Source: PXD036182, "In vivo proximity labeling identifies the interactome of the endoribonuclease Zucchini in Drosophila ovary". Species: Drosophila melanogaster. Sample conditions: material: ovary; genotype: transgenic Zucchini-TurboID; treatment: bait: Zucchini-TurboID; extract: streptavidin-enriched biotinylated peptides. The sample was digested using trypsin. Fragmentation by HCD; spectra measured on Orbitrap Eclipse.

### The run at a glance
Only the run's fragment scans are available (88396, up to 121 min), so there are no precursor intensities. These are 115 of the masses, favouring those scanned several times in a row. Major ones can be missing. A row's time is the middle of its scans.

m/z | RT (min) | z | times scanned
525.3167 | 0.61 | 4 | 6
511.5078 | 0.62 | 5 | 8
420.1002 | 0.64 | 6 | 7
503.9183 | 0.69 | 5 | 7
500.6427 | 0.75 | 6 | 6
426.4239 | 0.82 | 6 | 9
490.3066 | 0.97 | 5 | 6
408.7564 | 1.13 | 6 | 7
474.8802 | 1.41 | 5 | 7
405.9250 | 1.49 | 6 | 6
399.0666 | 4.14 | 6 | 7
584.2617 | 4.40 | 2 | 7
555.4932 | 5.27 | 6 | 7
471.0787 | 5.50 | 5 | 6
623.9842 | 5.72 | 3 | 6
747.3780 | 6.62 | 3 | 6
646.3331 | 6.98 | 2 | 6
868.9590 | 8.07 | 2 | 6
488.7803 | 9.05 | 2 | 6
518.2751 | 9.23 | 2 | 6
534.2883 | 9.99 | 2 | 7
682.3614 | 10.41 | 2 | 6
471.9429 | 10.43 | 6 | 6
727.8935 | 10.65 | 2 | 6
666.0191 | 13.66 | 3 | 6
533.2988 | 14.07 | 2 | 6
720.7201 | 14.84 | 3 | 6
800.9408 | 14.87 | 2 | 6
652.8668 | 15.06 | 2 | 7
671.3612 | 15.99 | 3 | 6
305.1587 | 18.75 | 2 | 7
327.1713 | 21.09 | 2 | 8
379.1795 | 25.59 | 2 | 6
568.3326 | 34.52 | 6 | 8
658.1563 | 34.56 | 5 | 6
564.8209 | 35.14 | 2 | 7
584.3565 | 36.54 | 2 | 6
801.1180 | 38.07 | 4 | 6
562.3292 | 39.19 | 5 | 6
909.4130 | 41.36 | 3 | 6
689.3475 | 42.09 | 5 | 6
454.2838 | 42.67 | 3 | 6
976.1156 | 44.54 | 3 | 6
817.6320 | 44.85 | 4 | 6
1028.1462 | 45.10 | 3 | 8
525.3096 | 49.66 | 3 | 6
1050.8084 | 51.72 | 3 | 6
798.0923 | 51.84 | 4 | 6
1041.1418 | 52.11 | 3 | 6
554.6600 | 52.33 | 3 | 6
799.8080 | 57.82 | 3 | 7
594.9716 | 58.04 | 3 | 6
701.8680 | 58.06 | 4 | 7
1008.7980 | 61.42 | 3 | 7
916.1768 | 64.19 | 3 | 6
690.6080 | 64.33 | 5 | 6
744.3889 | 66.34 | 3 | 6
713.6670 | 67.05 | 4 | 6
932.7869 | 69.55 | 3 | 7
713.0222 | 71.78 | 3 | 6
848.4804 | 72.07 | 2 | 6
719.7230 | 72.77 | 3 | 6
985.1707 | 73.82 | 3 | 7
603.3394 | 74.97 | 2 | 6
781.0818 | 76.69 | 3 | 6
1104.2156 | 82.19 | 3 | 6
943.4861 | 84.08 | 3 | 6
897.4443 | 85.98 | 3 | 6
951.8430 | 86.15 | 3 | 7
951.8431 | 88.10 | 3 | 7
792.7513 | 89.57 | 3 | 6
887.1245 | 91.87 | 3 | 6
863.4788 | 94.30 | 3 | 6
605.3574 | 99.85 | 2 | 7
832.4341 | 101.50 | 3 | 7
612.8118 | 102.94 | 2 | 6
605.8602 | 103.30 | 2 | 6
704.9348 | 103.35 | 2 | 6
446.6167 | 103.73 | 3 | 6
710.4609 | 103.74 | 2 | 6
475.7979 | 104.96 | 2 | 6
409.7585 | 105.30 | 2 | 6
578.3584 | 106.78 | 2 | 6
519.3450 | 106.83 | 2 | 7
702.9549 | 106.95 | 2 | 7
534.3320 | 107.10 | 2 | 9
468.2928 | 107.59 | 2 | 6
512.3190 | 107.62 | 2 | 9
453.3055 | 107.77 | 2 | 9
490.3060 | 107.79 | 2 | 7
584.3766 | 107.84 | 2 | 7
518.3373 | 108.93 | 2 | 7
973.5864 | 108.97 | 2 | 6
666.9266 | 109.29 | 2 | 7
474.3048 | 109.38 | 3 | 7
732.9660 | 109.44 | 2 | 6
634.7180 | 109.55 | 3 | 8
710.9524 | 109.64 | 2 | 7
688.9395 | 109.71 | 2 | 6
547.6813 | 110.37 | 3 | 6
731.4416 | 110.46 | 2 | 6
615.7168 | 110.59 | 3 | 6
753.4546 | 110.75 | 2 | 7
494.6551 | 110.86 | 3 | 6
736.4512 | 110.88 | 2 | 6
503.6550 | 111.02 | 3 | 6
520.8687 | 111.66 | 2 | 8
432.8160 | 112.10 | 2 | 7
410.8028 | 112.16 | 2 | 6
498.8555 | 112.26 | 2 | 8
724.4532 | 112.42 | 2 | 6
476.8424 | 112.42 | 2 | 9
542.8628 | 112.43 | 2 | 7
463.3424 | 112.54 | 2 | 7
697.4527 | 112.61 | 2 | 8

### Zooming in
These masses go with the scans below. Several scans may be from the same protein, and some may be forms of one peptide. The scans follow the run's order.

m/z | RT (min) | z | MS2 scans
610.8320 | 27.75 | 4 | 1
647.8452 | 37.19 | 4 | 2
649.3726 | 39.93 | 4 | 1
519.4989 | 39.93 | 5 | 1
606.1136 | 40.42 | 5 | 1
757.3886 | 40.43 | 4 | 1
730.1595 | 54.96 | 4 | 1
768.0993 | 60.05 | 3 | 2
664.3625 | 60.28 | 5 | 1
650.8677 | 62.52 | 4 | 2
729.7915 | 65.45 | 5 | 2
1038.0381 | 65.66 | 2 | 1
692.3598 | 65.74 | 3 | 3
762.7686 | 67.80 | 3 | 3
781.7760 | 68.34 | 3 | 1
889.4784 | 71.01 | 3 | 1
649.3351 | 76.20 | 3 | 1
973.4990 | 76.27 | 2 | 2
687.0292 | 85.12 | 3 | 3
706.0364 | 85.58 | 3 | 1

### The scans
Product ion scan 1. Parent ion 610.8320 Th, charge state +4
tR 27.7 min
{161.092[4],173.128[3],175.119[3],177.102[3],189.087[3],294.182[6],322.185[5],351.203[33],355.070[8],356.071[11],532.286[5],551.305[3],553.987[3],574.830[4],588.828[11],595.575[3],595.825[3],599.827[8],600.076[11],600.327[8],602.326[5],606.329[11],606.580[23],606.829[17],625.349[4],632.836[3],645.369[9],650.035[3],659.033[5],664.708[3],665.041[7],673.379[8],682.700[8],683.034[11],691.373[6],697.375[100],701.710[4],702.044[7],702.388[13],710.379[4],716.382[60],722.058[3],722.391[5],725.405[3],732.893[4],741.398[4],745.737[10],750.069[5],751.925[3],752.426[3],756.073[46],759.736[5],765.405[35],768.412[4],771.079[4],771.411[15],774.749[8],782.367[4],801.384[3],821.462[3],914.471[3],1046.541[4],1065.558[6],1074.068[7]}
Hits:
- TSAARRVYASILNVRTNTDGFK, confident, 99%
From: Fatty acid synthase (FASN1, B7Z001)
Peak labels:
* 161.09 = a2
* 189.09 = b2
* 294.18 = y2
* 322.19 = b6 2+
* 351.20 = y3
* 532.29 = b10 2+
* 588.83 = b11 2+
* 606.33 = precursor-H2O 4+
* 606.58 = precursor-NH3 4+
* 606.83 = precursor-NH3 4+ iso1
* 625.35 = b17 3+
* 632.84 = y11 2+
* 645.37 = b12 2+
* 659.03 = b18 3+
* 697.38 = b19 3+
* 702.39 = b13 2+
* 716.38 = b20 3+
* 725.41 = b7-NH3
* 732.89 = y13 2+
* 751.93 = b14 2+
* 752.43 = b14 2+ iso1
* 765.41 = b21 3+
* 768.41 = y14 2+
* 782.37 = y7
* 821.46 = b15-NH3 2+
* 1046.54 = b10-NH3
* 1065.56 = b20-NH3 2+
* 1074.07 = b20 2+

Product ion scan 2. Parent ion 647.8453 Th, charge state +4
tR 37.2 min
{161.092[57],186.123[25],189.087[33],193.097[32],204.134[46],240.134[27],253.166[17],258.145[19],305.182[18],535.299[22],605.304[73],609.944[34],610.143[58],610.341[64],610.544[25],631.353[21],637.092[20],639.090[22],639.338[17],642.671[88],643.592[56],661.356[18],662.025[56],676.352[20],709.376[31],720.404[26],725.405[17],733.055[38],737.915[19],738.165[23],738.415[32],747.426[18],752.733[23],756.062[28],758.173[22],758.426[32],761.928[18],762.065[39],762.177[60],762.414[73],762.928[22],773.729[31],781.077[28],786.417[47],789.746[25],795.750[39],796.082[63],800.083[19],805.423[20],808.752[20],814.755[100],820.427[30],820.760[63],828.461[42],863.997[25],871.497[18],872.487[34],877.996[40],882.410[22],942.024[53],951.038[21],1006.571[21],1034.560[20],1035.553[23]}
Hits:
- LRGYDYGGIFRGIVRSDTVASTGK, leaning, 80%
From: Fatty acid synthase (FASN1, B7Z001), if the peptide is right
Peak labels:
* 186.12 = y2-H2O
* 204.13 = y2
* 240.13 = int VAS-H2O
* 253.17 = b2-NH3
* 258.15 = int VAS
* 305.18 = y3
* 605.30 = b5
* 642.67 = b17 3+
* 643.59 = precursor-NH3 4+
* 662.03 = y19 3+
* 676.35 = b18 3+
* 709.38 = b19 3+
* 733.06 = b20 3+
* 762.07 = b21 3+
* 773.73 = y22 3+
* 795.75 = b22 3+
* 796.08 = b22 3+ iso1
* 814.76 = b23 3+
* 882.41 = b8

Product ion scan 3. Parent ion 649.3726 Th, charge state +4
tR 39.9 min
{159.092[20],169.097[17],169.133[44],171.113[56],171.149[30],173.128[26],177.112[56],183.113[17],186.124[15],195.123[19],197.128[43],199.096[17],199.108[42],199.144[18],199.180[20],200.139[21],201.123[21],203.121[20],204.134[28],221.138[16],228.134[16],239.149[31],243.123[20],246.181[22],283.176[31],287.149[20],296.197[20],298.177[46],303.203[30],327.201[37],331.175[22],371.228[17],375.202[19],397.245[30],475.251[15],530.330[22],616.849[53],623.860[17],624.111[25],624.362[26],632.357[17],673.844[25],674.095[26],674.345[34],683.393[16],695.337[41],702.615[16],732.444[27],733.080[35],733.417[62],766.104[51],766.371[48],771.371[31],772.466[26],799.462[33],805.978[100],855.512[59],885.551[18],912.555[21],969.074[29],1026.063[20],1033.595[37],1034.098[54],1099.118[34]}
Hits:
- TPVVMENLVFHRATILNKNAVVK selected as M+1, confident, 99%
From: Fatty acid synthase (FASN1, B7Z001)
Peak labels:
* 171.11 = a2
* 173.13 = y3 2+
* 199.11 = b2
* 246.18 = y2
* 296.20 = int PVV
* 298.18 = b3
* 327.20 = int NLV
* 397.25 = b4
* 475.25 = b12 3+
* 530.33 = y5
* 623.86 = y22 4+
* 624.11 = y22 4+ iso1
* 624.36 = y22 4+ iso2
* 732.44 = y13 2+
* 733.08 = y19 3+
* 733.42 = y19 3+ iso1
* 766.10 = y20 3+
* 771.37 = b7
* 772.47 = y7
* 805.98 = y14 2+
* 855.51 = y15 2+
* 885.55 = y8
* 969.07 = y17 2+
* 1033.60 = y18 2+
* 1034.10 = y18 2+ iso1
* 1099.12 = y19 2+

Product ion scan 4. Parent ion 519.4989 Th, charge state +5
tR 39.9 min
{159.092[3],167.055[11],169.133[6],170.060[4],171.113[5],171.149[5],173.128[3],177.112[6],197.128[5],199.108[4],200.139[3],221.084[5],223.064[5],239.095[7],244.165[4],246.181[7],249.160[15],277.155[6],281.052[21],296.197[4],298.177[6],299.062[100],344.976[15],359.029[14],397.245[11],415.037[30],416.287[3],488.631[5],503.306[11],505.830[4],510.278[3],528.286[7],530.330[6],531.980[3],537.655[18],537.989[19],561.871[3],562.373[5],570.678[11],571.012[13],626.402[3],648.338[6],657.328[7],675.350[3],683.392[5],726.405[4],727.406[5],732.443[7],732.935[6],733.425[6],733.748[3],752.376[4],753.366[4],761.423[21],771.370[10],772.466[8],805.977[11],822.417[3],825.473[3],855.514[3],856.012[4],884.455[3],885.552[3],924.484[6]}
Hits:
- TPVVMENLVFHRATILNKNAVVK, confident, 99%
From: Fatty acid synthase (FASN1, B7Z001)
Peak labels:
* 171.11 = a2
* 173.13 = y3 2+
* 199.11 = b2
* 246.18 = y2
* 296.20 = int PVV
* 298.18 = b3
* 397.25 = b4
* 416.29 = y4
* 488.63 = y13 3+
* 510.28 = b5-H2O
* 528.29 = b5
* 530.33 = y5
* 537.66 = y14 3+
* 537.99 = y14 3+ iso1
* 570.68 = y15 3+
* 571.01 = y15 3+ iso1
* 657.33 = b6
* 732.44 = y13 2+
* 753.37 = b7-H2O
* 771.37 = b7
* 772.47 = y7
* 805.98 = y14 2+
* 855.51 = y15 2+
* 856.01 = y15 2+ iso1
* 884.46 = b8
* 885.55 = y8

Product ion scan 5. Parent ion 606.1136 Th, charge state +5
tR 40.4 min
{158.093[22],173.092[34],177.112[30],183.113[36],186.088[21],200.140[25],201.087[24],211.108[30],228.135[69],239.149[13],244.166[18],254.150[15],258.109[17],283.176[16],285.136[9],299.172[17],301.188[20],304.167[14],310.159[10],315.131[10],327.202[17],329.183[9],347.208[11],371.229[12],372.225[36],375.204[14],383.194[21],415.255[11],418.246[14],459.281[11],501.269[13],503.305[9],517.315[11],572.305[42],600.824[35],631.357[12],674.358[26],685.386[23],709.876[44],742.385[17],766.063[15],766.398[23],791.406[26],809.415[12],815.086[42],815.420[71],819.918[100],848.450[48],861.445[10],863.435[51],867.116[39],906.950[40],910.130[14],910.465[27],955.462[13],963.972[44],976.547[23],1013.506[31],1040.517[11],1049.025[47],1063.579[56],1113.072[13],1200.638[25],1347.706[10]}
Hits:
- LNAEGVFAKAVNSSGYAFHSKYIAEAGPK, confident, 99%
From: Fatty acid synthase (FASN1, B7Z001)
Peak labels:
* 158.09 = int NA-CO
* 173.09 = int AE-CO
* 186.09 = int NA
* 200.14 = a2
* 201.09 = int AE
* 211.11 = b2-NH3
* 228.14 = b2
* 244.17 = y2
* 258.11 = int AEG
* 283.18 = y3-H2O
* 285.14 = int FH
* 299.17 = b3
* 301.19 = y3
* 304.17 = int GVF
* 315.13 = int NAE
* 347.21 = int FAK
* 372.23 = y4
* 375.20 = int GVFA
* 418.25 = int FAKA
* 501.27 = y5
* 572.31 = y6
* 600.82 = y11 2+
* 674.36 = y12 2+
* 685.39 = y7
* 709.88 = y13 2+
* 742.39 = y21 3+
* 766.06 = y22 3+
* 766.40 = y22 3+ iso1
* 791.41 = y14 2+
* 815.09 = y23 3+
* 815.42 = y23 3+ iso1
* 819.92 = y15 2+
* 848.45 = y8
* 863.44 = y16 2+
* 867.12 = y25 3+
* 906.95 = y17 2+
* 910.13 = y26 3+
* 910.47 = y26 3+ iso1
* 955.46 = y18-NH3 2+
* 963.97 = y18 2+
* 976.55 = y9
* 1013.51 = y19 2+
* 1040.52 = y20-NH3 2+
* 1049.03 = y20 2+
* 1063.58 = y10
* 1113.07 = y21 2+
* 1200.64 = y11
* 1347.71 = y12

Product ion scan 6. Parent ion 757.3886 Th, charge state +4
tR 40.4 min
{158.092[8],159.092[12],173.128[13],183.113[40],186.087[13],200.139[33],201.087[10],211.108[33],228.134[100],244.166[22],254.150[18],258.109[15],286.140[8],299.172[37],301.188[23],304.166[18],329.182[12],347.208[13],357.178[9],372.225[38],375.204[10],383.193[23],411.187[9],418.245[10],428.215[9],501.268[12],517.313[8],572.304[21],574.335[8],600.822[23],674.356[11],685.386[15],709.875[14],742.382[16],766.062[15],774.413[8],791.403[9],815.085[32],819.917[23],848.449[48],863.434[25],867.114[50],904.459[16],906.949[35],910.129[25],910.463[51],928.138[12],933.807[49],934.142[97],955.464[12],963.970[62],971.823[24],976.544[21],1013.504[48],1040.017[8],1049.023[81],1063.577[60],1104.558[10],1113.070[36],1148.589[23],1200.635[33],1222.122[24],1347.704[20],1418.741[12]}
The same neutral mass as scan 5, at another charge and at about the same time. The peaks in common include that scan's y19 2+, y20 2+, y21 2+, y21 3+, y22 3+, y23 3+, y25 3+ and y26 3+.
Hits:
- LNAEGVFAKAVNSSGYAFHSKYIAEAGPK, confident, 99%
From: Fatty acid synthase (FASN1, B7Z001)
Peak labels:
* 158.09 = int NA-CO
* 186.09 = int NA
* 200.14 = a2
* 201.09 = int AE
* 211.11 = b2-NH3
* 228.13 = b2
* 244.17 = y2
* 258.11 = int AEG
* 286.14 = int EGV
* 299.17 = b3
* 301.19 = y3
* 304.17 = int GVF
* 347.21 = int FAK
* 357.18 = int AEGV
* 372.23 = y4
* 375.20 = int GVFA
* 411.19 = b4-NH3
* 418.25 = int FAKA
* 428.22 = b4
* 501.27 = y5
* 572.30 = y6
* 600.82 = y11 2+
* 674.36 = y12 2+
* 685.39 = y7
* 709.88 = y13 2+
* 742.38 = y21 3+
* 766.06 = y22 3+
* 791.40 = y14 2+
* 815.09 = y23 3+
* 819.92 = y15 2+
* 848.45 = y8
* 863.43 = y16 2+
* 867.11 = y25 3+
* 906.95 = y17 2+
* 910.13 = y26 3+
* 910.46 = y26 3+ iso1
* 933.81 = y27 3+
* 934.14 = y27 3+ iso1
* 955.46 = y18-NH3 2+
* 963.97 = y18 2+
* 971.82 = y28 3+
* 976.54 = y9
* 1013.50 = y19 2+
* 1040.02 = y20-H2O 2+
* 1049.02 = y20 2+
* 1063.58 = y10
* 1104.56 = y21-NH3 2+
* 1113.07 = y21 2+
* 1148.59 = y22 2+
* 1200.64 = y11
* 1222.12 = y23 2+
* 1347.70 = y12
* 1418.74 = y13

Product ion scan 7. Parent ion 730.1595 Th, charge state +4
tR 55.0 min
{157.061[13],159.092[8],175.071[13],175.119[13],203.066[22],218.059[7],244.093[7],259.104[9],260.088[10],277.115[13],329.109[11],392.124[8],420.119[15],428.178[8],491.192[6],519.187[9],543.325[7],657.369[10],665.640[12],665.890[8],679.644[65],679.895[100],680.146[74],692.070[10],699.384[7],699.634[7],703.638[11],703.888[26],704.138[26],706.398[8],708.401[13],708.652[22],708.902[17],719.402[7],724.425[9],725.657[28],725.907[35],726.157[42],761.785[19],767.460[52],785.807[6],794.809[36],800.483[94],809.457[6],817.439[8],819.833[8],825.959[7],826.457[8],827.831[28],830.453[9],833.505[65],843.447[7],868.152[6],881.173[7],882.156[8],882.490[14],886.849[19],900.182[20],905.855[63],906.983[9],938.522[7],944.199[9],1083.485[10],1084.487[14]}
Hits:
- SDGC(+57.02)VVLLLQRTSAARRVYASILNVR, leaning, 80%
From: Fatty acid synthase (FASN1, B7Z001), if the peptide is right
Peak labels:
* 175.07 = a2
* 175.12 = y1
* 203.07 = b2
* 260.09 = b3
* 392.12 = a4
* 420.12 = b4
* 491.19 = a5
* 519.19 = b5
* 679.64 = y24 4+
* 679.90 = y24 4+ iso1
* 680.15 = y24 4+ iso2
* 692.07 = y18 3+
* 708.40 = y25 4+
* 708.65 = y25 4+ iso1
* 708.90 = y25 4+ iso2
* 725.66 = precursor-H2O 4+
* 725.91 = precursor-NH3 4+
* 726.16 = precursor-NH3 4+ iso1
* 767.46 = y20 3+
* 800.48 = y21 3+
* 833.51 = y22 3+
* 882.16 = b24 3+
* 882.49 = b24 3+ iso1
* 886.85 = y23 3+
* 905.86 = y24 3+
* 944.20 = y25 3+

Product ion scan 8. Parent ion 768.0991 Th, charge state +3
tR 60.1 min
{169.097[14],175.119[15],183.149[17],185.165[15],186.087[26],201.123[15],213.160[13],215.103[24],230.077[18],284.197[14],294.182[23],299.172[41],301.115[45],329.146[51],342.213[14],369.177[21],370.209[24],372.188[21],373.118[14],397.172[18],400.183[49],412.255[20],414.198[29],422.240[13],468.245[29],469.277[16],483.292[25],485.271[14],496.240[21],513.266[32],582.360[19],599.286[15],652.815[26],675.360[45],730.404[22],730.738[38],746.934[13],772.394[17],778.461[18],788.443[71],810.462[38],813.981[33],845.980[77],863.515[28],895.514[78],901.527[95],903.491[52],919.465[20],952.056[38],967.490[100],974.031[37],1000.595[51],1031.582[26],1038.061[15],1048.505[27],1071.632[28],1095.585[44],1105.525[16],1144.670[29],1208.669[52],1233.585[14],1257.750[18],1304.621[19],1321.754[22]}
Hits:
- VDNALVAGAGLILKPTM(+15.99)SLQFK, confident, 99%
From: Fatty acid synthase (FASN1, B7Z001)
Peak labels:
* 186.09 = int GAG
* 215.10 = b2
* 284.20 = int ALV
* 294.18 = y2
* 299.17 = int NAL
* 301.12 = int DNA
* 329.15 = b3
* 372.19 = a4
* 400.18 = b4
* 414.20 = int DNAL
* 422.24 = y3
* 485.27 = a5
* 496.24 = b5-NH3
* 513.27 = b5
* 778.46 = y15-CH4SO 2+
* 810.46 = y15 2+
* 813.98 = y16-CH4SO 2+
* 845.98 = y16 2+
* 863.52 = y17-CH4SO 2+
* 895.51 = y17 2+
* 903.49 = y8-CH4SO
* 952.06 = y18 2+
* 967.49 = y8
* 1031.58 = y9-CH4SO
* 1095.59 = y9
* 1144.67 = y10-CH4SO
* 1208.67 = y10
* 1257.75 = y11-CH4SO
* 1321.75 = y11

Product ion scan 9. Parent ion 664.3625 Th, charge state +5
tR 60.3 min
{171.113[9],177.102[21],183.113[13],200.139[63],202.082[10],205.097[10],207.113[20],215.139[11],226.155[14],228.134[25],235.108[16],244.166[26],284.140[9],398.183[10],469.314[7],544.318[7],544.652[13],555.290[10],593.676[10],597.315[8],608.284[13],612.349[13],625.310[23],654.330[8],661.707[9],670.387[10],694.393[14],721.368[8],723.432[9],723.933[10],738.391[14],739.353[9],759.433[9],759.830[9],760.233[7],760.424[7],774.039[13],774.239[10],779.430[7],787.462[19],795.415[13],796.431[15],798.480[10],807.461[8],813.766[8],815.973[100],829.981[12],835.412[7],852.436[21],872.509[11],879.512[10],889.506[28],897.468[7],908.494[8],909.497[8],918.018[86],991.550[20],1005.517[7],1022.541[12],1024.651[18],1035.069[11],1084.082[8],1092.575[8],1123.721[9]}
Hits:
- NLPWNGGIIGLNSFGFGGANAHVILKSNPKPK, confident, 99%
From: Fatty acid synthase (FASN1, B7Z001)
Peak labels:
* 171.11 = int GI
* 177.10 = int FG-CO
* 200.14 = a2
* 202.08 = int NS
* 205.10 = int FG
* 207.11 = int SF-CO
* 226.16 = y2-H2O
* 228.13 = b2
* 235.11 = int SF
* 244.17 = y2
* 284.14 = int PW
* 398.18 = int PWN
* 469.31 = y4
* 544.32 = y16 3+
* 544.65 = y16 3+ iso1
* 597.32 = a5
* 608.28 = b5-NH3
* 612.35 = y18 3+
* 625.31 = b5
* 670.39 = y6
* 723.43 = y13 2+
* 723.93 = y13 2+ iso1
* 739.35 = b7
* 787.46 = y15 2+
* 798.48 = y7
* 807.46 = y16-NH3 2+
* 815.97 = y16 2+
* 835.41 = b8-NH3
* 852.44 = b8
* 889.51 = y17 2+
* 909.50 = y18-NH3 2+
* 918.02 = y18 2+
* 991.55 = y19 2+
* 1005.52 = b10-NH3
* 1022.54 = b10
* 1024.65 = y9
* 1035.07 = y20 2+
* 1123.72 = y10

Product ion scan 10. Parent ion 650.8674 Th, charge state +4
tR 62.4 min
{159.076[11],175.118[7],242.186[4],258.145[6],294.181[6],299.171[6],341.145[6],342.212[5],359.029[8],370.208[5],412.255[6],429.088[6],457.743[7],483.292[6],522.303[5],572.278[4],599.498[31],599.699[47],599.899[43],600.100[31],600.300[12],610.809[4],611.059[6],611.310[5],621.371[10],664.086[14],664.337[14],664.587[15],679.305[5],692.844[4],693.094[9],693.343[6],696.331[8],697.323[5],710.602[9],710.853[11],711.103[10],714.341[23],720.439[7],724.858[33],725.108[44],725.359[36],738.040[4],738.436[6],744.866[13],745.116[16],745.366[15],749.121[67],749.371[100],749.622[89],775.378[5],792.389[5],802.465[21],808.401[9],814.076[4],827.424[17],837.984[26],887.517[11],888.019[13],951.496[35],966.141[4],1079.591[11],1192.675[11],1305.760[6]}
Hits:
- EGKVDNALVAGAGLILKPTMSLQFK, fairly confident, 90%
From: Fatty acid synthase (FASN1, B7Z001)
Peak labels:
* 159.08 = a2
* 294.18 = y2
* 696.33 = b7-H2O
* 714.34 = b7
* 738.44 = y13 2+
* 802.47 = y15 2+
* 827.42 = b8
* 837.98 = y16 2+
* 887.52 = y17 2+
* 888.02 = y17 2+ iso1
* 951.50 = y8
* 1079.59 = y9
* 1192.68 = y10
* 1305.76 = y11

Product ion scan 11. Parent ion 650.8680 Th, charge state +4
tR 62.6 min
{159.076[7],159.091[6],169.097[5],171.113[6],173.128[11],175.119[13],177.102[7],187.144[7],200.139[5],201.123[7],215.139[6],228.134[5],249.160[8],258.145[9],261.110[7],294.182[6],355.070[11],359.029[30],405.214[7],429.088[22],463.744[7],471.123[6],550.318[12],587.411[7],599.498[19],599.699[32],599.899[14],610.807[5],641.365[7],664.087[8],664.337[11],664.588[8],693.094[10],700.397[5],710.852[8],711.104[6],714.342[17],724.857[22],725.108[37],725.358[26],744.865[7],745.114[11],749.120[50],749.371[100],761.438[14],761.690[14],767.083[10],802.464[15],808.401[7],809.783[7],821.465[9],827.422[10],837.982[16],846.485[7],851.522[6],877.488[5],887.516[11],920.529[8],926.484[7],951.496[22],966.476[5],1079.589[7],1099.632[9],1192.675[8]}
The same precursor as scan 10 and at about the same time. The peaks in common include that scan's b8, y2, y8, y9, y10, y15 2+, y16 2+ and y17 2+.
Hits:
- EGKVDNALVAGAGLILKPTMSLQFK, fairly confident, 90%
From: Fatty acid synthase (FASN1, B7Z001)
Peak labels:
* 159.08 = a2
* 294.18 = y2
* 405.21 = y3-NH3
* 463.74 = b9 2+
* 714.34 = b7
* 761.44 = b16 2+
* 802.46 = y15 2+
* 827.42 = b8
* 837.98 = y16 2+
* 887.52 = y17 2+
* 926.48 = b9
* 951.50 = y8
* 1079.59 = y9
* 1192.68 = y10

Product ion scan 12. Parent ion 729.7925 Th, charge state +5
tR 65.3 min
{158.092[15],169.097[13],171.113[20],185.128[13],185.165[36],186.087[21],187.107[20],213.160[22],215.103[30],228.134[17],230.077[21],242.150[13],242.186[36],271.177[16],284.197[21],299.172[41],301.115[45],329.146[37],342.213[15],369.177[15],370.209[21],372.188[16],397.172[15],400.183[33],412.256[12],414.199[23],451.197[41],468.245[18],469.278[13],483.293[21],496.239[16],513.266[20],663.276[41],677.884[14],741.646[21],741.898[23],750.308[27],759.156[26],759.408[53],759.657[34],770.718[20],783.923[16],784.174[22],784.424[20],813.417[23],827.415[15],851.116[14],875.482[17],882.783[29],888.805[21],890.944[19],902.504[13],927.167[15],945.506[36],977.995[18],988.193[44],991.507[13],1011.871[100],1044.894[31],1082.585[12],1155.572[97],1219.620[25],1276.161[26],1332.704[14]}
Relative to scan 8, the neutral mass is about 1342.65 Da heavier. Recurring here: scan 8's b2, b3, b4 and b5.
Hits:
- VDNALVAGAGLILKPTMSLQFKRLNMLSPDGSC(+57.02)K, fairly confident, 90%
From: Fatty acid synthase (FASN1, B7Z001)
Peak labels:
* 158.09 = int NA-CO
* 171.11 = int VA
* 185.13 = int AL
* 185.17 = int LV-CO
* 186.09 = int NA
* 187.11 = a2
* 213.16 = int LV
* 215.10 = b2
* 228.13 = int LN
* 230.08 = int DN
* 242.15 = int LQ
* 242.19 = int LK
* 284.20 = int ALV
* 299.17 = int NAL
* 301.12 = int DNA
* 329.15 = b3
* 372.19 = a4
* 400.18 = b4
* 414.20 = int DNAL
* 451.20 = y4
* 496.24 = b5-NH3
* 513.27 = b5
* 663.28 = y6
* 750.31 = y7
* 770.72 = y20 3+
* 813.42 = y21 3+
* 851.12 = y22 3+
* 888.81 = y23 3+
* 890.94 = y15 2+
* 945.51 = y25 3+
* 988.19 = y27 3+
* 1011.87 = y28 3+
* 1044.89 = y29 3+
* 1082.59 = y30 3+
* 1155.57 = y20 2+
* 1219.62 = y21 2+
* 1276.16 = y22 2+
* 1332.70 = y23 2+

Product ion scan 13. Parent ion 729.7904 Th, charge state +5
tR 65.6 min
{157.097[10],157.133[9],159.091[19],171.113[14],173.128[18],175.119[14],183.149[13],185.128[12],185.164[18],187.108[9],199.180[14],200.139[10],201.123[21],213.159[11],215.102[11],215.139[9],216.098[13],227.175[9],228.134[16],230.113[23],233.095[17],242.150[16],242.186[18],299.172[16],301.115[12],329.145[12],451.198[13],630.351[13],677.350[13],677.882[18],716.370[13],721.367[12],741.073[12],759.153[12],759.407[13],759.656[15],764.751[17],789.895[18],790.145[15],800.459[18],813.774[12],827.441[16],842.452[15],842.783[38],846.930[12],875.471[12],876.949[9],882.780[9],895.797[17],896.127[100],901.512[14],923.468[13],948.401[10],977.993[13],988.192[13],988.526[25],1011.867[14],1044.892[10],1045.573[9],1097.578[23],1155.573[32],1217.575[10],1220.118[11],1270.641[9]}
Same precursor as scan 12 and at about the same time. The peaks in common include scan 12's b2, b3, y4, y20 2+, y27 3+, y28 3+ and y29 3+.
Hits:
- VDNALVAGAGLILKPTMSLQFKRLNMLSPDGSC(+57.02)K, tentative, 60%
From: Fatty acid synthase (FASN1, B7Z001), if the peptide is right
Peak labels:
* 187.11 = a2
* 215.10 = b2
* 329.15 = b3
* 451.20 = y4
* 988.19 = y27 3+
* 988.53 = y27 3+ iso1
* 1011.87 = y28 3+
* 1044.89 = y29 3+
* 1155.57 = y20 2+

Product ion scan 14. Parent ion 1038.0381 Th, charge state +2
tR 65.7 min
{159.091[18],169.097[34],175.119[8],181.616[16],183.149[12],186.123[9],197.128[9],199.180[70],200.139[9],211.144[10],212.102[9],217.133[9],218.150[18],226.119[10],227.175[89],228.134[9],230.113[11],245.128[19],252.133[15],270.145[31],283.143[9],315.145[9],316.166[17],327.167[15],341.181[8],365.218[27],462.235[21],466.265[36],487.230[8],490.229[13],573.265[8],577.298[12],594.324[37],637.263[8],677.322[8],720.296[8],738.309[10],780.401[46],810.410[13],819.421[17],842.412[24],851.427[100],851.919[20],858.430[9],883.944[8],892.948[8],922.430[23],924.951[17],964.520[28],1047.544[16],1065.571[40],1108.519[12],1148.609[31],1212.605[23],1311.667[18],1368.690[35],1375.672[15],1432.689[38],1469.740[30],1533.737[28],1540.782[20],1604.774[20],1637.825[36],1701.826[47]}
Hits:
- ILFPATGYM(+15.99)TLAWQTFAK, confident, 99%
From: Fatty acid synthase (FASN1, B7Z001)
Peak labels:
* 159.09 = imm. W
* 169.10 = int PA
* 199.18 = a2
* 200.14 = y2-H2O
* 212.10 = int QT-H2O
* 217.13 = int FP-CO
* 218.15 = y2
* 227.18 = b2
* 230.11 = int QT
* 245.13 = int FP
* 252.13 = int PAT-H2O
* 270.15 = int PAT
* 315.15 = int WQ
* 316.17 = int FPA
* 327.17 = int PATG
* 365.22 = y3
* 466.27 = y4
* 487.23 = int AWQT
* 490.23 = int PATGY
* 577.30 = y5-NH3
* 594.32 = y5
* 637.26 = int PATGYM(+15.99)
* 780.40 = y6
* 842.41 = y15-H2O 2+
* 892.95 = y16-CH4SO 2+
* 924.95 = y16 2+
* 964.52 = y8
* 1047.54 = b10-CH4SO
* 1065.57 = y9
* 1148.61 = y10-CH4SO
* 1212.61 = y10
* 1311.67 = y11-CH4SO
* 1368.69 = y12-CH4SO
* 1375.67 = y11
* 1432.69 = y12
* 1469.74 = y13-CH4SO
* 1533.74 = y13
* 1540.78 = y14-CH4SO
* 1604.77 = y14
* 1637.83 = y15-CH4SO
* 1701.83 = y15

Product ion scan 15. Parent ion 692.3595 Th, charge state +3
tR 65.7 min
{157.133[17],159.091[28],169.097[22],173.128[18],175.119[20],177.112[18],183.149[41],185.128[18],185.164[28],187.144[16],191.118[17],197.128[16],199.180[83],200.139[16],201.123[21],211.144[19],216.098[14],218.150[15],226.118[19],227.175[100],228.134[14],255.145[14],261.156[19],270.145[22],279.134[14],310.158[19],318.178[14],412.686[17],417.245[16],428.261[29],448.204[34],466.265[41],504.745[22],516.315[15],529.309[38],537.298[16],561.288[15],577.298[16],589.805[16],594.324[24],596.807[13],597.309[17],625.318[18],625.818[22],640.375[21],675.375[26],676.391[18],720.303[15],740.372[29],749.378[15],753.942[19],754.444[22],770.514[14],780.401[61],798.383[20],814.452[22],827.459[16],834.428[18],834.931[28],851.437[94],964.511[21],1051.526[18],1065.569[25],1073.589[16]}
Same neutral mass as scan 14, at another charge and at about the same time. The peaks in common include scan 14's b2, y2, y4, y5, y6 and y9.
Hits:
- ILFPATGYM(+15.99)TLAWQTFAK, fairly confident, 90%
From: Fatty acid synthase (FASN1, B7Z001)
Peak labels:
* 159.09 = imm. W
* 199.18 = a2
* 200.14 = y2-H2O
* 201.12 = y2-NH3
* 218.15 = y2
* 227.18 = b2
* 270.15 = int PAT
* 466.27 = y4
* 577.30 = y5-NH3
* 594.32 = y5
* 780.40 = y6
* 851.44 = y7
* 1065.57 = y9

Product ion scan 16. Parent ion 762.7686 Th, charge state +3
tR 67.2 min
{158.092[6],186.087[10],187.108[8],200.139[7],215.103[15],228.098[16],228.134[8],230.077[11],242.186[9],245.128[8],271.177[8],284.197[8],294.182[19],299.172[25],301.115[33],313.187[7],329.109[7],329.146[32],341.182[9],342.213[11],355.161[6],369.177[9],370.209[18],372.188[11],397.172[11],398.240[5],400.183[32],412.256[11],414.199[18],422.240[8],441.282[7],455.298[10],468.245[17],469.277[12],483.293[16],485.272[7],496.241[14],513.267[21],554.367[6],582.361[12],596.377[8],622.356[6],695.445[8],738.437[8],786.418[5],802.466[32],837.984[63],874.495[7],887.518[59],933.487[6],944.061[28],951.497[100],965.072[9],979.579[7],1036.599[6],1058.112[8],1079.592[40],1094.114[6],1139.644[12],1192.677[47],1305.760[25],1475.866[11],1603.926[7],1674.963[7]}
Relative to scan 8, the neutral mass is about 15.99 Da lighter. Recurring here: that scan's b2, b3, b4, b5, y2 and y3. Moved by the same mass, divided by the ion's charge: that scan's y8 to 951.50, y9 to 1079.59, y10 to 1192.68, y11 to 1305.76, y15 2+ to 802.47.
Hits:
- VDNALVAGAGLILKPTMSLQFK, confident, 99%
From: Fatty acid synthase (FASN1, B7Z001)
Peak labels:
* 158.09 = int NA-CO
* 186.09 = int NA
* 187.11 = a2
* 215.10 = b2
* 228.13 = int VAG
* 230.08 = int DN
* 242.19 = int LK
* 284.20 = int ALV
* 294.18 = y2
* 299.17 = int NAL
* 301.12 = int DNA
* 329.15 = b3
* 372.19 = a4
* 398.24 = int NALV
* 400.18 = b4
* 414.20 = int DNAL
* 422.24 = y3
* 485.27 = a5
* 496.24 = b5-NH3
* 513.27 = b5
* 622.36 = y5
* 738.44 = y13 2+
* 802.47 = y15 2+
* 837.98 = y16 2+
* 887.52 = y17 2+
* 933.49 = y8-H2O
* 944.06 = y18 2+
* 951.50 = y8
* 979.58 = y19 2+
* 1036.60 = y20 2+
* 1079.59 = y9
* 1094.11 = y21 2+
* 1192.68 = y10
* 1305.76 = y11
* 1475.87 = y13
* 1603.93 = y15
* 1674.96 = y16

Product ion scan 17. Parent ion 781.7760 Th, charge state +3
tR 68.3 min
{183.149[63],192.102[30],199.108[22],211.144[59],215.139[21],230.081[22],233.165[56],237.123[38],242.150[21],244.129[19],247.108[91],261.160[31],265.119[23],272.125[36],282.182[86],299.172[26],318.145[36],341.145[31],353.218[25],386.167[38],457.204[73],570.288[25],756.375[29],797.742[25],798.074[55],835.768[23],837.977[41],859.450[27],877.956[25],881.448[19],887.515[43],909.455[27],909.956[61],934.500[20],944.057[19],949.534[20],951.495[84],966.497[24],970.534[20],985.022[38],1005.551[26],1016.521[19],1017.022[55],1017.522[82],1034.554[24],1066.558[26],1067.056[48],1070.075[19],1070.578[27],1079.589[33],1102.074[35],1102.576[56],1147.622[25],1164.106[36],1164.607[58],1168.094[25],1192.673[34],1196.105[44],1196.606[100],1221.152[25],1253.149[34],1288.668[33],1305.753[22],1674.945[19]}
Hits:
- (+57.02)-VDNALVAGAGLILKPTMSLQFK, doubtful, 35%
From: Fatty acid synthase (FASN1, B7Z001), if the peptide is right
Peak labels:
* 242.15 = int AGL
* 244.13 = a2
* 272.13 = b2
* 299.17 = int NAL
* 386.17 = b3
* 457.20 = b4
* 570.29 = b5
* 837.98 = y16 2+
* 887.52 = y17 2+
* 944.06 = y18 2+
* 951.50 = y8
* 1079.59 = y9
* 1192.67 = y10
* 1305.75 = y11
* 1674.95 = y16

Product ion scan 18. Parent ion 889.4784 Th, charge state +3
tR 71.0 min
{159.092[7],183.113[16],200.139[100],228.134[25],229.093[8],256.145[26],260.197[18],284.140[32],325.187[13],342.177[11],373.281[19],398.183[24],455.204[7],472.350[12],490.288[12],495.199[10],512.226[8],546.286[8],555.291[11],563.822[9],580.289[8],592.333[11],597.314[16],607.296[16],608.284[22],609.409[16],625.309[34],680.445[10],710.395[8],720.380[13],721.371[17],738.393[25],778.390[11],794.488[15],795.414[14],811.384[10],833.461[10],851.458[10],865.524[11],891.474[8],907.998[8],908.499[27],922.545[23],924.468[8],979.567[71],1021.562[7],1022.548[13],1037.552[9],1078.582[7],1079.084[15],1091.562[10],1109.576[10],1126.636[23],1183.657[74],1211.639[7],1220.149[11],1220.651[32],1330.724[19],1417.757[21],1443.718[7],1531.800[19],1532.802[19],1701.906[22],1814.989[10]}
Relative to scan 9, the neutral mass is about 651.36 Da lighter. Recurring here: scan 9's b2, b5 and b10. Moved by the same mass, divided by the ion's charge: scan 9's y9 to 373.28 (y3 here), y10 to 472.35 (y4 here), y16 2+ to 490.29 (y10 2+ here), y17 2+ to 563.82 (y11 2+ here), y18 2+ to 592.33 (y12 2+ here).
Hits:
- NLPWNGGIIGLNSFGFGGANAHVILK, confident, 99%
From: Fatty acid synthase (FASN1, B7Z001)
Peak labels:
* 159.09 = imm. W
* 200.14 = a2
* 228.13 = b2
* 229.09 = int NGG
* 256.15 = int PW-CO
* 260.20 = y2
* 284.14 = int PW
* 325.19 = b3
* 342.18 = int NGGI
* 373.28 = y3
* 398.18 = int PWN
* 455.20 = int PWNG
* 472.35 = y4
* 490.29 = y10 2+
* 512.23 = int PWNGG
* 563.82 = y11 2+
* 592.33 = y12 2+
* 597.31 = a5
* 607.30 = b5-H2O
* 608.28 = b5-NH3
* 609.41 = y5
* 625.31 = b5
* 680.45 = y6
* 794.49 = y7
* 851.46 = y17 2+
* 865.52 = y8
* 908.00 = y18 2+
* 922.55 = y9
* 979.57 = y10
* 1021.56 = y21 2+
* 1022.55 = b10
* 1078.58 = y22 2+
* 1079.08 = y22 2+ iso1
* 1126.64 = y11
* 1183.66 = y12
* 1211.64 = y24-NH3 2+
* 1220.15 = y24 2+
* 1330.72 = y13
* 1417.76 = y14
* 1531.80 = y15
* 1532.80 = y15 iso1
* 1701.91 = y17
* 1814.99 = y18

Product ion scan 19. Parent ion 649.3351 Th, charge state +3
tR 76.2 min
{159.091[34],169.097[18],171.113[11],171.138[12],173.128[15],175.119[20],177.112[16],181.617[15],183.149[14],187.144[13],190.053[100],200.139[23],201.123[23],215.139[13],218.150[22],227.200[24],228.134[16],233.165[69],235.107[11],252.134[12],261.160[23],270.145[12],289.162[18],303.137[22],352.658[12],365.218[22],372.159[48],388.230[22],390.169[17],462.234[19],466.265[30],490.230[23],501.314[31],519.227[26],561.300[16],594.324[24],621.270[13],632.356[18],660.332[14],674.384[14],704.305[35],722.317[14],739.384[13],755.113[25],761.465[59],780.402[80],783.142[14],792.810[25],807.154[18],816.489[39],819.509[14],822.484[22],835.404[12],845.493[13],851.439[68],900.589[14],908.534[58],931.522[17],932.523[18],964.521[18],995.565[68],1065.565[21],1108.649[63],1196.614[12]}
Compared with scan 15, the neutral mass is about 129.07 Da lighter. The peaks in common include that scan's y2, y4, y5, y6, y7 and y9.
Hits:
- LFPATGYMTLAWQTFAK, confident, 99%
From: Fatty acid synthase (FASN1, B7Z001)
Peak labels:
* 159.09 = imm. W
* 200.14 = y2-H2O
* 201.12 = y2-NH3
* 218.15 = y2
* 233.17 = a2
* 252.13 = int PAT-H2O
* 261.16 = b2
* 270.15 = int PAT
* 365.22 = y3
* 466.27 = y4
* 490.23 = int PATGY
* 594.32 = y5
* 621.27 = int PATGYM
* 780.40 = y6
* 851.44 = y7
* 964.52 = y8
* 1065.57 = y9
* 1196.61 = y10

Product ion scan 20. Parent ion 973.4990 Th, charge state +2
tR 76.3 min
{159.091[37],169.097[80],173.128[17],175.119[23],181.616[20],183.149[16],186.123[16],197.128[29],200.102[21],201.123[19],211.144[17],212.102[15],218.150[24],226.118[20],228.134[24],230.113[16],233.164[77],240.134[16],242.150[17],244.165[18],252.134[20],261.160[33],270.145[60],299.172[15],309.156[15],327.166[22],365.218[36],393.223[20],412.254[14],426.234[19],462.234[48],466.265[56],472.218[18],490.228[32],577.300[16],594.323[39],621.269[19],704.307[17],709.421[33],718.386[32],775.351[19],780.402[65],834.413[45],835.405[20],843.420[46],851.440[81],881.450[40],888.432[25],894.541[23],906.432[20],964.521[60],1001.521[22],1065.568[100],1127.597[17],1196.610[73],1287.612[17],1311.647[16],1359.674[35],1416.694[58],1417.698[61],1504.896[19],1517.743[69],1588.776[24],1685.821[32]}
The same neutral mass as scan 19, at another charge and at about the same time. Shared peaks include that scan's y3, y4, y5, y6, y7, y8, y9 and y10.
Hits:
- LFPATGYMTLAWQTFAK, confident, 99%
From: Fatty acid synthase (FASN1, B7Z001)
Peak labels:
* 159.09 = imm. W
* 169.10 = int PA
* 201.12 = y2-NH3
* 212.10 = int QT-H2O
* 218.15 = y2
* 230.11 = int QT
* 233.16 = a2
* 252.13 = int PAT-H2O
* 261.16 = b2
* 270.15 = int PAT
* 327.17 = int PATG
* 365.22 = y3
* 466.27 = y4
* 490.23 = int PATGY
* 577.30 = y5-NH3
* 594.32 = y5
* 621.27 = int PATGYM
* 780.40 = y6
* 834.41 = y7-NH3
* 843.42 = y15 2+
* 851.44 = y7
* 964.52 = y8
* 1065.57 = y9
* 1196.61 = y10
* 1359.67 = y11
* 1416.69 = y12
* 1417.70 = y12 iso1
* 1517.74 = y13
* 1588.78 = y14
* 1685.82 = y15

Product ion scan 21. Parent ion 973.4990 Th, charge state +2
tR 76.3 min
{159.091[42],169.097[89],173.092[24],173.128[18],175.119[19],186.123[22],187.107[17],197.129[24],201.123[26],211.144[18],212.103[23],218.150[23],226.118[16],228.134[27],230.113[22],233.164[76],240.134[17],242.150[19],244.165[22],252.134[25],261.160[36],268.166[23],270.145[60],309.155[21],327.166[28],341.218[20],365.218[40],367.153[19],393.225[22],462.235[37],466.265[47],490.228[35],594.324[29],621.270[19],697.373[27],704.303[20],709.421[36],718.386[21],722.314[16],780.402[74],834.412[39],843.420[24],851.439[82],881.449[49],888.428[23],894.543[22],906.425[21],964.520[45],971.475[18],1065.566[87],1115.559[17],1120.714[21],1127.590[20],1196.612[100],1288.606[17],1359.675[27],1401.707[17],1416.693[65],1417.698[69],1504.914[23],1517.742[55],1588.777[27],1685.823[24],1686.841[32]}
The same precursor as scan 20 and at about the same time. The peaks in common include that scan's y9, y10, y11, y12, y13, y14, y15 and y15 2+.
Hits:
- LFPATGYMTLAWQTFAK, confident, 99%
From: Fatty acid synthase (FASN1, B7Z001)
Peak labels:
* 159.09 = imm. W
* 169.10 = int PA
* 173.09 = int AT
* 201.12 = y2-NH3
* 212.10 = int QT-H2O
* 218.15 = y2
* 230.11 = int QT
* 233.16 = a2
* 252.13 = int PAT-H2O
* 261.16 = b2
* 270.15 = int PAT
* 327.17 = int PATG
* 365.22 = y3
* 466.27 = y4
* 490.23 = int PATGY
* 594.32 = y5
* 621.27 = int PATGYM
* 780.40 = y6
* 834.41 = y7-NH3
* 843.42 = y15 2+
* 851.44 = y7
* 964.52 = y8
* 1065.57 = y9
* 1196.61 = y10
* 1359.68 = y11
* 1416.69 = y12
* 1417.70 = y12 iso1
* 1517.74 = y13
* 1588.78 = y14
* 1685.82 = y15

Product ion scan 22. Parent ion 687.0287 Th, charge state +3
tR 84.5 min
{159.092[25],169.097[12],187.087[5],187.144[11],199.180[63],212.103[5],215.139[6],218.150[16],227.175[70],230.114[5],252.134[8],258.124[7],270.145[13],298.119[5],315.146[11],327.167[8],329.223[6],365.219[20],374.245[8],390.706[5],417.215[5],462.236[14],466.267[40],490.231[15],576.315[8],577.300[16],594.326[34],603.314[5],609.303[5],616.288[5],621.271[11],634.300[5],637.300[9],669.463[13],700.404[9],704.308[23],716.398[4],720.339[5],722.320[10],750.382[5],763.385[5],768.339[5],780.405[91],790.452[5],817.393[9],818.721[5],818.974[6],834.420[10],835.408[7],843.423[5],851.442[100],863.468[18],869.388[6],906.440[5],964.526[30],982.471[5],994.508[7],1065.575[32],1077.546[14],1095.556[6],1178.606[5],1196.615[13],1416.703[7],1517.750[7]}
Compared with scan 15, the neutral mass is about 15.99 Da lighter. Recurring here: that scan's b2, y2, y4, y5, y6, y7 and y9.
Hits:
- ILFPATGYMTLAWQTFAK, confident, 99%
From: Fatty acid synthase (FASN1, B7Z001)
Peak labels:
* 159.09 = imm. W
* 169.10 = int PA
* 187.14 = int TL-CO
* 199.18 = a2
* 212.10 = int QT-H2O
* 215.14 = int TL
* 218.15 = y2
* 227.18 = b2
* 230.11 = int QT
* 252.13 = int PAT-H2O
* 258.12 = int AW
* 270.15 = int PAT
* 315.15 = int WQ
* 327.17 = int PATG
* 365.22 = y3
* 374.25 = b3
* 390.71 = y6 2+
* 417.22 = y7-H2O 2+
* 466.27 = y4
* 490.23 = int PATGY
* 576.32 = y5-H2O
* 577.30 = y5-NH3
* 594.33 = y5
* 621.27 = int PATGYM
* 700.40 = b7
* 763.39 = y6-NH3
* 780.41 = y6
* 834.42 = y7-NH3
* 843.42 = y15 2+
* 851.44 = y7
* 863.47 = b8
* 964.53 = y8
* 994.51 = b9
* 1065.58 = y9
* 1077.55 = b10-H2O
* 1095.56 = b10
* 1178.61 = y10-H2O
* 1196.62 = y10
* 1416.70 = y12
* 1517.75 = y13

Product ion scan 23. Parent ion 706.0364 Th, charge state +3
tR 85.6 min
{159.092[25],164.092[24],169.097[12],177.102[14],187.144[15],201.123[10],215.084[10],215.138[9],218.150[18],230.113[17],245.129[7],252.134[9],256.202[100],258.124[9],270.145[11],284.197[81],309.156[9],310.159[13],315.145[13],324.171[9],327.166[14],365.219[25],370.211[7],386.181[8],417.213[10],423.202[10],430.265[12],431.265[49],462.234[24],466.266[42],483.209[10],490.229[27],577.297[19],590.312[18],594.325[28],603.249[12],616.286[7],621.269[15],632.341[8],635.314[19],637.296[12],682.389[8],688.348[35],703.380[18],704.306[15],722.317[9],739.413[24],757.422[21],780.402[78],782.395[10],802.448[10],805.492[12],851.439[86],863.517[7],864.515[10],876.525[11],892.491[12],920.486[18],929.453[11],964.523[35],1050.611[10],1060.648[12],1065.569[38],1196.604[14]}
Compared with scan 22, this peptide measures about 57.02 Da heavier. Shared peaks include scan 22's y3, y4, y5, y6, y7, y8, y9 and y10. Moved by the same mass: that scan's b2 to 284.20, b3 to 431.27, b7 to 757.42, b8 to 920.49.
Hits:
- (+57.02)-ILFPATGYMTLAWQTFAK, leaning, 70%
From: Fatty acid synthase (FASN1, B7Z001), if the peptide is right
Peak labels:
* 159.09 = imm. W
* 169.10 = int PA
* 187.14 = int TL-CO
* 201.12 = y2-NH3
* 215.14 = int TL
* 218.15 = y2
* 230.11 = int QT
* 245.13 = int FP
* 252.13 = int PAT-H2O
* 256.20 = a2
* 258.12 = int AW
* 270.15 = int PAT
* 284.20 = b2
* 315.15 = int WQ
* 327.17 = int PATG
* 365.22 = y3
* 386.18 = int AWQ
* 417.21 = int FPAT
* 431.27 = b3
* 466.27 = y4
* 490.23 = int PATGY
* 577.30 = y5-NH3
* 594.33 = y5
* 621.27 = int PATGYM
* 682.39 = b6-H2O
* 739.41 = b7-H2O
* 757.42 = b7
* 780.40 = y6
* 851.44 = y7
* 892.49 = a8
* 920.49 = b8
* 964.52 = y8
* 1065.57 = y9
* 1196.60 = y10

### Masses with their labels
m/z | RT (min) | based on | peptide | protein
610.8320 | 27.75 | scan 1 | TSAARRVYASILNVRTNTDGFK | FASN1
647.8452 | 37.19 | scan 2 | LRGYDYGGIFRGIVRSDTVASTGK (uncertain) | FASN1, if the peptide is right
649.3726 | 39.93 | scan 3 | TPVVMENLVFHRATILNKNAVVK selected as M+1 | FASN1
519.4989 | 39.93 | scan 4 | TPVVMENLVFHRATILNKNAVVK | FASN1
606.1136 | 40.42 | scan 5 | LNAEGVFAKAVNSSGYAFHSKYIAEAGPK | FASN1
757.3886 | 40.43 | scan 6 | LNAEGVFAKAVNSSGYAFHSKYIAEAGPK | FASN1
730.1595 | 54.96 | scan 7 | SDGC(+57.02)VVLLLQRTSAARRVYASILNVR (uncertain) | FASN1, if the peptide is right
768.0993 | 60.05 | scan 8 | VDNALVAGAGLILKPTM(+15.99)SLQFK | FASN1
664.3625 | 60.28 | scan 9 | NLPWNGGIIGLNSFGFGGANAHVILKSNPKPK | FASN1
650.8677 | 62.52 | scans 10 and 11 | EGKVDNALVAGAGLILKPTMSLQFK | FASN1
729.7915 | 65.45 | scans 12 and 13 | VDNALVAGAGLILKPTMSLQFKRLNMLSPDGSC(+57.02)K | FASN1
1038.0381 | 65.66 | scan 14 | ILFPATGYM(+15.99)TLAWQTFAK | FASN1
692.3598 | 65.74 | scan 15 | ILFPATGYM(+15.99)TLAWQTFAK | FASN1
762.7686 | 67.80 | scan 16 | VDNALVAGAGLILKPTMSLQFK | FASN1
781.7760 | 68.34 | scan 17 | (+57.02)-VDNALVAGAGLILKPTMSLQFK (only a guess) | FASN1, if the peptide is right
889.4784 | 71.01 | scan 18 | NLPWNGGIIGLNSFGFGGANAHVILK | FASN1
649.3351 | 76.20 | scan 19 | LFPATGYMTLAWQTFAK | FASN1
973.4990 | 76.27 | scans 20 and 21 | LFPATGYMTLAWQTFAK | FASN1
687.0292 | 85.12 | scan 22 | ILFPATGYMTLAWQTFAK | FASN1
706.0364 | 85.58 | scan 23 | (+57.02)-ILFPATGYMTLAWQTFAK (uncertain) | FASN1, if the peptide is right

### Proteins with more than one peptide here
- Scans 1, 3, 4, 5, 6, 8, 9, 10, 11, 12, 14, 15, 16, 18, 19, 20, 21 and 22: 10 peptides of Fatty acid synthase (FASN1, B7Z001). These scans cover residues 317-353, 376-397, 520-551, 805-833, 1019-1036 and 1045-1067 of its 2540 residues. Scans 2, 7, 13, 17 and 23 may belong here too.